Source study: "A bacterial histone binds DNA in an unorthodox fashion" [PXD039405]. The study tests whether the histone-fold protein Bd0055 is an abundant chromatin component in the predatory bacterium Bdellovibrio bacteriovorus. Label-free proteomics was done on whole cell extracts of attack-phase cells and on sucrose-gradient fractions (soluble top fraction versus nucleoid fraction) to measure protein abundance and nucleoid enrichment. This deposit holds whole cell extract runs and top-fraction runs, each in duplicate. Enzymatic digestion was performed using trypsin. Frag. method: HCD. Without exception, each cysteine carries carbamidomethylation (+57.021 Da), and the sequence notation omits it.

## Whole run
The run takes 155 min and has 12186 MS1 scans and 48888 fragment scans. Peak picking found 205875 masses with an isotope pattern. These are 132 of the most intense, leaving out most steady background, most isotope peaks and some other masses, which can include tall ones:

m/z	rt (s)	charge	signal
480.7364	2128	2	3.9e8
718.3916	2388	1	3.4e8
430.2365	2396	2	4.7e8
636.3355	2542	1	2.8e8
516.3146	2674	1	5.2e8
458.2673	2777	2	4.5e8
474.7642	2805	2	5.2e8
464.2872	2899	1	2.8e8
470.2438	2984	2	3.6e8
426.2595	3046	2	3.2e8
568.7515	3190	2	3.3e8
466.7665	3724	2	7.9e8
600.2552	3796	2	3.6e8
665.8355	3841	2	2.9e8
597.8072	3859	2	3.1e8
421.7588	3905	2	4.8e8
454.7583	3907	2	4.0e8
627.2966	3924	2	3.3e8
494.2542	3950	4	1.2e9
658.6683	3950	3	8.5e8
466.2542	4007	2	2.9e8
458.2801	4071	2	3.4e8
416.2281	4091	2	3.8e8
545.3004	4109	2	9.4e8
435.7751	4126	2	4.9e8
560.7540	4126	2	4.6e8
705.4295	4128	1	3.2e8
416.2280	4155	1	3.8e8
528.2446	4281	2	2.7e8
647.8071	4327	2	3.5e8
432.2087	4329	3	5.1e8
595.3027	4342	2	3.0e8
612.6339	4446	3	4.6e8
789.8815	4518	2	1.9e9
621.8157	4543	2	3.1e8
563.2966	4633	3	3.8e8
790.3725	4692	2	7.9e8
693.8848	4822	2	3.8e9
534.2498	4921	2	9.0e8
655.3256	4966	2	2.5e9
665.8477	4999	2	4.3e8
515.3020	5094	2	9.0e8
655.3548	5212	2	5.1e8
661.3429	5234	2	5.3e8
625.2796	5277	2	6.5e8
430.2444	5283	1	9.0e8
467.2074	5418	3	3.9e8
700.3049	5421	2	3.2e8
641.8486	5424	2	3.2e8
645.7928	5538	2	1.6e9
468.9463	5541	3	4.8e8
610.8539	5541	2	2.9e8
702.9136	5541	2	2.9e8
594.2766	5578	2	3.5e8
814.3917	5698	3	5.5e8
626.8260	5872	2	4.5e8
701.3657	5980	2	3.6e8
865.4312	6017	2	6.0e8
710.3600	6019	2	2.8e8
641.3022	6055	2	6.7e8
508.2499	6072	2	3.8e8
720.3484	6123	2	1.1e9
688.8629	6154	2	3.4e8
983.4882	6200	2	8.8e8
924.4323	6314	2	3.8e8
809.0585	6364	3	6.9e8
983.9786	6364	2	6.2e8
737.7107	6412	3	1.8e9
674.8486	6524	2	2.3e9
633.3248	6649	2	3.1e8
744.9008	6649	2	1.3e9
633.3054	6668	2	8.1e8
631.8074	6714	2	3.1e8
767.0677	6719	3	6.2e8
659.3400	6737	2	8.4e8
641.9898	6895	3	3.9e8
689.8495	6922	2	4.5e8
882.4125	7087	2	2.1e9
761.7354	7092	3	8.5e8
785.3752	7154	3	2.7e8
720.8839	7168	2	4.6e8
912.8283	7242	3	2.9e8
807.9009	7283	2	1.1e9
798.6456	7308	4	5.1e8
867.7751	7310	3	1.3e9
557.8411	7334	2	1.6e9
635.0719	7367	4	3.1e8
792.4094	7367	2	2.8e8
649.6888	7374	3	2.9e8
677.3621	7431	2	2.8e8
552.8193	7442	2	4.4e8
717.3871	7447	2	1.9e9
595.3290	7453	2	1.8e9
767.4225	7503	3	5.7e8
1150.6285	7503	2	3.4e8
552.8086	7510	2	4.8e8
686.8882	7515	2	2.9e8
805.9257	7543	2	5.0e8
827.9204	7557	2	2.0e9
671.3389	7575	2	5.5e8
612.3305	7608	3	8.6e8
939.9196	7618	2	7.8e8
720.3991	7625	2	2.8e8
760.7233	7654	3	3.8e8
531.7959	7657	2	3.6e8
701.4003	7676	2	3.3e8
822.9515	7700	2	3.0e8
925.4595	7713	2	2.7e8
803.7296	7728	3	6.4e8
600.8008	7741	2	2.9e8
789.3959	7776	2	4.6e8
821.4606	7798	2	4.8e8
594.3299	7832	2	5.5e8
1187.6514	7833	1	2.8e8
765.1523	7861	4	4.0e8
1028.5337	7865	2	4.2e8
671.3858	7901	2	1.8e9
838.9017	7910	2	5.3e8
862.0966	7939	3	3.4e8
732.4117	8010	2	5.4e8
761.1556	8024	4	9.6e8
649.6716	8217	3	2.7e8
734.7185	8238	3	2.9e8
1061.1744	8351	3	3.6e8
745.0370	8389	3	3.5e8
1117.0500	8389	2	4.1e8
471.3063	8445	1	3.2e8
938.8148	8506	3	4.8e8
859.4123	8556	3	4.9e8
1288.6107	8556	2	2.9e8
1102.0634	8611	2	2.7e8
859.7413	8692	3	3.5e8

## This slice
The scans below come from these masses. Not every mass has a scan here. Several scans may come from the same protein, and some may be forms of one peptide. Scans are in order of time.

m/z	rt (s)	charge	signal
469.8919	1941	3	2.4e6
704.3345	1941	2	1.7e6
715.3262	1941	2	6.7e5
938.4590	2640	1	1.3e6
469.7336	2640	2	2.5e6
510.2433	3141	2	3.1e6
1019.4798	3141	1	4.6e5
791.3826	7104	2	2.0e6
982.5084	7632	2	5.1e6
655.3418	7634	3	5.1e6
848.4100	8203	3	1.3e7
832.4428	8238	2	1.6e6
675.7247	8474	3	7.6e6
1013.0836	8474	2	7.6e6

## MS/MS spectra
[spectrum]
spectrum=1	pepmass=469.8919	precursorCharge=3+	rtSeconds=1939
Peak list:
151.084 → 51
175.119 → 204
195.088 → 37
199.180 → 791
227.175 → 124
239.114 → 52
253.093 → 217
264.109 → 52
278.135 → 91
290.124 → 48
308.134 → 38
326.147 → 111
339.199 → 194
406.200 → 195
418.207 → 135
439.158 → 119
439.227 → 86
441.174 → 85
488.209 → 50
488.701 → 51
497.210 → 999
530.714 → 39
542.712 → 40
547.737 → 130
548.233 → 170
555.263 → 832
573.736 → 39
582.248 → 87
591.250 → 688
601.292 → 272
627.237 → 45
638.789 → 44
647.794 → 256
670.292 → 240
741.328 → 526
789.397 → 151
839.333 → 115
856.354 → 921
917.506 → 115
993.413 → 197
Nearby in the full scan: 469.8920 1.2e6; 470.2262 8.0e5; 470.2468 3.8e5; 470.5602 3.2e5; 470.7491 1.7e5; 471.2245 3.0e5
Fragment matches: {"175.119": "y1", "199.180": "a2", "227.175": "b2", "239.114": "internal-TH", "253.093": "internal-HD", "278.135": "y4^2", "308.134": "internal-STH-H2O", "326.147": "internal-STH", "418.207": "y3", "439.158": "internal-HDAD", "439.227": "internal-ISTH", "441.174": "internal-STHD", "488.209": "y8-H2O^2", "488.701": "y8-NH3^2", "497.210": "y8^2", "547.737": "y9^2", "555.263": "y4", "582.248": "y10-H2O^2", "591.250": "y10^2", "638.789": "y11-H2O^2", "647.794": "y11^2", "670.292": "y5", "741.328": "y6", "839.333": "y7-NH3", "856.354": "y7", "993.413": "y8"}
Match: IISTHDADHNER (prob. 99%)
From: Uncharacterized protein (Bd2680, Q6MJT8)

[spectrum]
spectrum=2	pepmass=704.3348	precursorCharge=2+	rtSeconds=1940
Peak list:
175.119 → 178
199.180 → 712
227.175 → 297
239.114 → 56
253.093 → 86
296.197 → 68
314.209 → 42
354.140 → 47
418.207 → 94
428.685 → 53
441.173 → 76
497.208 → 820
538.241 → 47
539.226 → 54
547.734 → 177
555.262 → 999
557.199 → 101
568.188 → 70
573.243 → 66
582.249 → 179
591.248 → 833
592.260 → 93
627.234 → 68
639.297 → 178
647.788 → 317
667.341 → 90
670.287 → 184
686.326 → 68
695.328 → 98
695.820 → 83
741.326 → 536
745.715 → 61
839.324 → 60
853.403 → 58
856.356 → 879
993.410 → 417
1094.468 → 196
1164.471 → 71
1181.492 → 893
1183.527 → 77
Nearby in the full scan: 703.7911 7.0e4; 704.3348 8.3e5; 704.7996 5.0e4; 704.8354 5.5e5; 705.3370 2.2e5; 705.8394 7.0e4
Same neutral mass as scan 1, at another charge and at about the same time. The peaks in common include that scan's y5, y6, y7, y8, y8^2, y9^2, y10^2 and y11^2.
Fragment matches: {"175.119": "y1", "199.180": "a2", "227.175": "b2", "239.114": "internal-TH", "253.093": "internal-HD", "296.197": "b3-H2O", "314.209": "b3", "354.140": "internal-THD", "418.207": "y3", "428.685": "y7^2", "441.173": "internal-STHD", "497.208": "y8^2", "538.241": "y4-NH3", "539.226": "y9-NH3^2", "547.734": "y9^2", "555.262": "y4", "582.249": "y10-H2O^2", "591.248": "y10^2", "647.788": "y11^2", "667.341": "b6", "670.287": "y5", "695.328": "parent-H2O^2", "695.820": "parent-NH3^2", "741.326": "y6", "839.324": "y7-NH3", "853.403": "b8", "856.356": "y7", "993.410": "y8", "1094.468": "y9", "1164.471": "y10-NH3", "1181.492": "y10"}
Match: IISTHDADHNER (prob. 99%)
From: Uncharacterized protein (Bd2680, Q6MJT8)

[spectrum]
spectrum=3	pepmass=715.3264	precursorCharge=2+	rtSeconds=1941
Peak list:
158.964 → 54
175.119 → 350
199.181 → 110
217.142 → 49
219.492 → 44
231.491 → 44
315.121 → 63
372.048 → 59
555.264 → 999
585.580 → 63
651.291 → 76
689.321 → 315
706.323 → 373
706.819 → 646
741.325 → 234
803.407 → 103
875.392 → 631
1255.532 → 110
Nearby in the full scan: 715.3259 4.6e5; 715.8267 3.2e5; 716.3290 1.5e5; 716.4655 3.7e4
Fragment matches: {"175.119": "y1", "199.181": "a2", "555.264": "y4", "689.321": "b6", "706.323": "parent-H2O^2", "706.819": "parent-NH3^2", "741.325": "y6", "875.392": "b8", "1255.532": "b11"}
Match: IISTHDADHNER with a sodium ion in place of a proton (+21.982 Da); the site is not settled (prob. 40%)
From: Uncharacterized protein (Bd2680, Q6MJT8), if the peptide is right

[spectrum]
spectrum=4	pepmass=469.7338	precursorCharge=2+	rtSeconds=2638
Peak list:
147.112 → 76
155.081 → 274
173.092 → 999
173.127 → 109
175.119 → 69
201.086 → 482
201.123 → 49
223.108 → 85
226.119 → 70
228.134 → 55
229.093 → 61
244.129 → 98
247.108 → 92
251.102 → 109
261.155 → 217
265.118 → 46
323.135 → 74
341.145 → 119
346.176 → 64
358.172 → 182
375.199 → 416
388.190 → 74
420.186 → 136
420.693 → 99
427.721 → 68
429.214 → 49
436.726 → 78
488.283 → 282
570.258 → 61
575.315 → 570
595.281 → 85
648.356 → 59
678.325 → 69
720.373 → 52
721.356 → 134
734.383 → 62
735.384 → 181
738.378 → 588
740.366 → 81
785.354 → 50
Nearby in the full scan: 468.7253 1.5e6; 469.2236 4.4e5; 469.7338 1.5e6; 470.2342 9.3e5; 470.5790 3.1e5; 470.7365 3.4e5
Fragment matches: {"147.112": "y1", "173.092": "a2", "173.127": "internal-SI-CO", "201.086": "b2", "201.123": "internal-SI", "223.108": "internal-YS-CO", "228.134": "internal-IN", "229.093": "internal-NN", "244.129": "y2-NH3", "251.102": "internal-YS", "261.155": "y2", "358.172": "y3-NH3", "375.199": "y3", "488.283": "y4", "575.315": "y5", "720.373": "y6-H2O", "721.356": "y6-NH3", "738.378": "y6"}
Match: AEYSINNK (prob. 99%)
From: Uncharacterized protein (Bd2680, Q6MJT8)

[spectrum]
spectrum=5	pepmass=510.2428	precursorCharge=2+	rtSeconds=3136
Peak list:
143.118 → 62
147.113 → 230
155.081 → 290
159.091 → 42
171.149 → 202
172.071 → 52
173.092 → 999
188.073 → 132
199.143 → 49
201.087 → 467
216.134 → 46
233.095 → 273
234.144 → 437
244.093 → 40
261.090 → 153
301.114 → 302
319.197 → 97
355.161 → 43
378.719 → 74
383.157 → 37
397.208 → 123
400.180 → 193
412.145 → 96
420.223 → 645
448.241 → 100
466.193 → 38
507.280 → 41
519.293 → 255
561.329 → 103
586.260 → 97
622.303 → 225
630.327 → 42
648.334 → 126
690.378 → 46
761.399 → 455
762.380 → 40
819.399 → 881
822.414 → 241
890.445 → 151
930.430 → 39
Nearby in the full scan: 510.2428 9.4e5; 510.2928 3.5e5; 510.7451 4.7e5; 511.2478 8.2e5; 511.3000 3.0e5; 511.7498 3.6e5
Fragment matches: {"147.113": "y1", "159.091": "W immonium", "172.071": "internal-GN", "173.092": "a2", "201.087": "b2", "216.134": "y2-H2O", "234.144": "y2", "244.093": "internal-NE", "301.114": "internal-EGN", "400.180": "internal-GNEV", "420.223": "y3", "519.293": "y4", "630.327": "y5-H2O", "648.334": "y5", "762.380": "y6", "819.399": "y7", "930.430": "y8-H2O"}
Match: AEGNEVWSK (prob. 99%)
From: Uncharacterized protein (Bd2680, Q6MJT8)

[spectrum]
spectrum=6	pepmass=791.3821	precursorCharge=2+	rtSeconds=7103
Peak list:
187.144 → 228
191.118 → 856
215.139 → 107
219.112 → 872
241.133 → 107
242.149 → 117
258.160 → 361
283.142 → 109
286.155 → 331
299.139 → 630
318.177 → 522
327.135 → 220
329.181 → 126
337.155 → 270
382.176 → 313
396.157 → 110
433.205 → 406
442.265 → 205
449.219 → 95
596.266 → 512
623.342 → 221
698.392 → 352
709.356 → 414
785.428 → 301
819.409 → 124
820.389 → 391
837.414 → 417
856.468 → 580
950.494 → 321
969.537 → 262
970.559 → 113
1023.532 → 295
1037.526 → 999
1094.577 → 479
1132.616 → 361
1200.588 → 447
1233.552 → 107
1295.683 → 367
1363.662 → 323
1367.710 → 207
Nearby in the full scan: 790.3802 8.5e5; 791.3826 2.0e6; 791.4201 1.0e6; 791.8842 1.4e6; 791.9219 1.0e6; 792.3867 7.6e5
Fragment matches: {"191.118": "a2", "219.112": "b2", "242.149": "internal-IQ", "299.139": "internal-YY-CO", "318.177": "y3", "327.135": "internal-YY", "329.181": "internal-SIQ", "382.176": "b3", "433.205": "y4", "442.265": "internal-SIQL", "596.266": "y5", "709.356": "y6", "820.389": "y7-NH3", "837.414": "y7", "950.494": "y8", "1037.526": "y9", "1200.588": "y10", "1363.662": "y11"}
Match: AFYYSIQLYDGNK (prob. 99%)
From: Uncharacterized protein (Bd2680, Q6MJT8)
Probably co-isolated: ITSSVATEAVFELSK, 2+, precursor 791.42. Ions: b2 215.139, y5 623.342, y9 1023.532, y10 1094.577, y13 1367.710

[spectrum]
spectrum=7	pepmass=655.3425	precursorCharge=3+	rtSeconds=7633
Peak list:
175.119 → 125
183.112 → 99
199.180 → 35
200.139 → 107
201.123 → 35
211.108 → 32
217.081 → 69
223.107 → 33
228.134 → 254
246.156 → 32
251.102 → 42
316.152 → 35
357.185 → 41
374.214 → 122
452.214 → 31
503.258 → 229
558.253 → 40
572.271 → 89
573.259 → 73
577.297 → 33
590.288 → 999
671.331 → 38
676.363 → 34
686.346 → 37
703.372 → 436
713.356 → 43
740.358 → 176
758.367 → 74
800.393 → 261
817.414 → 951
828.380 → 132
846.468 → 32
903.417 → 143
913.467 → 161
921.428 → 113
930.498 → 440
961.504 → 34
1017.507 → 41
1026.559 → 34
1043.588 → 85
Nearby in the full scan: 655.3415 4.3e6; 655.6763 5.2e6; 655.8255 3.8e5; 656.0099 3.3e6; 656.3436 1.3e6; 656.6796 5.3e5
Fragment matches: {"175.119": "y1", "183.112": "internal-LS-H2O", "200.139": "a2", "201.123": "internal-LS", "211.108": "b2-NH3", "217.081": "internal-SE", "223.107": "internal-SY-CO", "228.134": "b2", "246.156": "y2", "251.102": "internal-SY", "316.152": "internal-SEV", "357.185": "y3-NH3", "374.214": "y3", "503.258": "y4", "572.271": "b5", "573.259": "y5-NH3", "590.288": "y5", "671.331": "b6", "686.346": "y6-NH3", "703.372": "y6", "740.358": "b7-H2O", "758.367": "b7", "800.393": "y7-NH3", "817.414": "y7", "903.417": "b8-H2O", "913.467": "y8-NH3", "921.428": "b8", "930.498": "y8", "1026.559": "y9-NH3", "1043.588": "y9"}
Match: LNQSEVSYLLNLSEQAR (prob. 99%)
From: Uncharacterized protein (Bd2680, Q6MJT8)

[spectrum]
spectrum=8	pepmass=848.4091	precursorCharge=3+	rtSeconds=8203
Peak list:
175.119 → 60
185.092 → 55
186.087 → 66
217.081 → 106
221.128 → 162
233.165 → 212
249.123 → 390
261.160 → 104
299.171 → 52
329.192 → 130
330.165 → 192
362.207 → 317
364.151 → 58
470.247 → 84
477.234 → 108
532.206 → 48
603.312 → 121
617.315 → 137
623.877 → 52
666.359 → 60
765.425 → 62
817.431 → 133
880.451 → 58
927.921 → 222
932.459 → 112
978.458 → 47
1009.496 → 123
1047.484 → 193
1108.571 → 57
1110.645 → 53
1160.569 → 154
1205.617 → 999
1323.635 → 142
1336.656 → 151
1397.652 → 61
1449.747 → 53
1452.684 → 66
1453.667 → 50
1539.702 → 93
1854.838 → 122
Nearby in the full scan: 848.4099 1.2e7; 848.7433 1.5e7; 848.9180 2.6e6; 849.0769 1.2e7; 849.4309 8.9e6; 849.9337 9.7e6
Fragment matches: {"175.119": "y1", "233.165": "a2", "261.160": "b2", "330.165": "internal-SEL", "364.151": "internal-FSE", "470.247": "y4", "477.234": "b4", "532.206": "internal-PSMSE", "617.315": "y5", "817.431": "y7", "927.921": "y16^2", "932.459": "y8", "1047.484": "y9", "1160.569": "y10", "1323.635": "y11", "1452.684": "y12", "1539.702": "y13", "1854.838": "y16"}
Match: IFSELVPSMSEYLDDSIFGTHR (prob. 99%)
From: Uncharacterized protein (Bd2680, Q6MJT8)

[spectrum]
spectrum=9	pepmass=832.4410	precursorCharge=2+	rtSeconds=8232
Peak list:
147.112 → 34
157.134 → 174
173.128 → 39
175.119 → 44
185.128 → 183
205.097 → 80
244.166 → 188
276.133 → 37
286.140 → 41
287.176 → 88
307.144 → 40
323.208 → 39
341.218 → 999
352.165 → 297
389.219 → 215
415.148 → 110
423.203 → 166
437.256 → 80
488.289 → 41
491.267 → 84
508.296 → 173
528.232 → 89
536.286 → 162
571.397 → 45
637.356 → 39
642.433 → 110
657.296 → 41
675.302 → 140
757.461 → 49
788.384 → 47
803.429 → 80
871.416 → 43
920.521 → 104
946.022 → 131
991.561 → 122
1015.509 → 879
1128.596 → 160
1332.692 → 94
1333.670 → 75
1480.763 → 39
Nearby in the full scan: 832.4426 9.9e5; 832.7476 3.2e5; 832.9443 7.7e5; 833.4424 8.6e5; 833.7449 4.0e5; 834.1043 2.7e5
Fragment matches: {"147.112": "y1", "157.134": "a2", "185.128": "b2", "205.097": "internal-FG", "244.166": "y2", "323.208": "y3-H2O", "341.218": "y3", "352.165": "internal-FGF", "389.219": "b4", "415.148": "internal-PDSD", "488.289": "y4", "528.232": "internal-PDSDL", "536.286": "b5", "675.302": "internal-PDSDLF", "803.429": "y7", "1015.509": "y9", "1128.596": "y10", "1332.692": "y12"}
Match: AIFGFIPDSDLFPPK (prob. 99%)
From: Uncharacterized protein (Bd2680, Q6MJT8)

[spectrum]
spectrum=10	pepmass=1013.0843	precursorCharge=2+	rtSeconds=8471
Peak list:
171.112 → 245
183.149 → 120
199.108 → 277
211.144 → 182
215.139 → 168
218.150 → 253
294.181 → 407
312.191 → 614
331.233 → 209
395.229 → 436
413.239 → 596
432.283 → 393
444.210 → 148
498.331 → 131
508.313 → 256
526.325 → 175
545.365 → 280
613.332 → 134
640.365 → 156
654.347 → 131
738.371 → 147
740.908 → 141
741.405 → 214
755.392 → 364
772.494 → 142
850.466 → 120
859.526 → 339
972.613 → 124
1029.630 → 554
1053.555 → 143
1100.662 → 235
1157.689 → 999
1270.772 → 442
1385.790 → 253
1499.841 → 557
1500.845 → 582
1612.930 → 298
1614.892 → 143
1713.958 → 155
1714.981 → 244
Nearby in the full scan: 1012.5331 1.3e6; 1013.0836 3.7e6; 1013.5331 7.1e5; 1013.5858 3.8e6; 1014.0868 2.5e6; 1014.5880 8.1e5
Fragment matches: {"171.112": "a2", "183.149": "internal-PL-CO", "199.108": "b2", "211.144": "internal-PL", "215.139": "internal-LT", "218.150": "y2", "294.181": "b3-H2O", "312.191": "b3", "331.233": "y3", "395.229": "b4-H2O", "413.239": "b4", "432.283": "y4", "444.210": "internal-TLND", "498.331": "a5", "508.313": "b5-H2O", "526.325": "b5", "545.365": "y5", "640.365": "b6", "654.347": "internal-PLTLND", "738.371": "b7-NH3", "755.392": "b7", "772.494": "y7", "850.466": "b8-H2O", "859.526": "y8", "972.613": "y9", "1029.630": "y10", "1053.555": "b11", "1100.662": "y11", "1157.689": "y12", "1270.772": "y13", "1385.790": "y14", "1499.841": "y15", "1500.845": "y15 iso1", "1612.930": "y16", "1713.958": "y17"}
Match: TPLTLNDLGAGLSNILTLAK (prob. 99%)
From: Uncharacterized protein (Bd2680, Q6MJT8)

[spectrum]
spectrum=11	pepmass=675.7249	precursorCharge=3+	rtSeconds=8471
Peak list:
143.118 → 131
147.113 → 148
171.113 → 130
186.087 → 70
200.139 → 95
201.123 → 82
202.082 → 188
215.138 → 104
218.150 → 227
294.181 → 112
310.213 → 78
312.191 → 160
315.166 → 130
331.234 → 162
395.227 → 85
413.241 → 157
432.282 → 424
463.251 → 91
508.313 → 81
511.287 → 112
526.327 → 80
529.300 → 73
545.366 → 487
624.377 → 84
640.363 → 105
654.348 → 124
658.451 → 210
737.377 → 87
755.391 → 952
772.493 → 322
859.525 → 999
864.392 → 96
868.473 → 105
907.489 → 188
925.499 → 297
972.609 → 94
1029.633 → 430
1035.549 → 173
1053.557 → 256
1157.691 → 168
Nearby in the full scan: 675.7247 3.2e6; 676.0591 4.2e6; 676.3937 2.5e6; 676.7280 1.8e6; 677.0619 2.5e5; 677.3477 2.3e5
The same neutral mass as scan 10, at another charge and at about the same time. Shared peaks include that scan's y3, y4, y5, y7, y8, y9, y10 and y12.
Fragment matches: {"147.113": "y1", "171.113": "a2", "186.087": "internal-GAG", "200.139": "y2-H2O", "201.123": "y2-NH3", "202.082": "internal-SN", "215.138": "internal-LT", "218.150": "y2", "294.181": "b3-H2O", "312.191": "b3", "315.166": "internal-LSN", "331.234": "y3", "395.227": "b4-H2O", "413.241": "b4", "432.282": "y4", "508.313": "b5-H2O", "526.327": "b5", "545.366": "y5", "640.363": "b6", "654.348": "internal-PLTLND", "658.451": "y6", "737.377": "b7-H2O", "755.391": "b7", "772.493": "y7", "859.525": "y8", "868.473": "b8", "907.489": "b9-H2O", "925.499": "b9", "972.609": "y9", "1029.633": "y10", "1035.549": "b11-H2O", "1053.557": "b11", "1157.691": "y12"}
Match: TPLTLNDLGAGLSNILTLAK (prob. 99%)
From: Uncharacterized protein (Bd2680, Q6MJT8)

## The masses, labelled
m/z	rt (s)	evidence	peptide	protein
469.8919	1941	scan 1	IISTHDADHNER	Uncharacterized protein (Q6MJT8)
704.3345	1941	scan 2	IISTHDADHNER	Uncharacterized protein (Q6MJT8)
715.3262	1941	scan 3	IISTHDADHNER with a sodium ion in place of a proton (+21.982 Da); the site is not settled (only a guess)	Uncharacterized protein (Q6MJT8), if the peptide is right
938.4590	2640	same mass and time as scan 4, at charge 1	AEYSINNK	Uncharacterized protein (Q6MJT8)
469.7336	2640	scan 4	AEYSINNK	Uncharacterized protein (Q6MJT8)
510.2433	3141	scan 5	AEGNEVWSK	Uncharacterized protein (Q6MJT8)
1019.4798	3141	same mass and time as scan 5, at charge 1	AEGNEVWSK	Uncharacterized protein (Q6MJT8)
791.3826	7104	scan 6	AFYYSIQLYDGNK	Uncharacterized protein (Q6MJT8)
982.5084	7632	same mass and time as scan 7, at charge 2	LNQSEVSYLLNLSEQAR	Uncharacterized protein (Q6MJT8)
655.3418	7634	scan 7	LNQSEVSYLLNLSEQAR	Uncharacterized protein (Q6MJT8)
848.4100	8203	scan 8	IFSELVPSMSEYLDDSIFGTHR	Uncharacterized protein (Q6MJT8)
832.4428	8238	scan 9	AIFGFIPDSDLFPPK	Uncharacterized protein (Q6MJT8)
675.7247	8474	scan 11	TPLTLNDLGAGLSNILTLAK	Uncharacterized protein (Q6MJT8)
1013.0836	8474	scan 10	TPLTLNDLGAGLSNILTLAK	Uncharacterized protein (Q6MJT8)

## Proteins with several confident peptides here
- Scans 1, 2, 4, 5, 6, 7, 8, 9, 10 and 11: 8 peptides of Uncharacterized protein (Bd2680, Q6MJT8). These scans cover residues 12-37, 42-54, 112-126, 135-156, 160-167, 173-192 and 270-281 of its 1572 residues. Scan 3 may belong here too.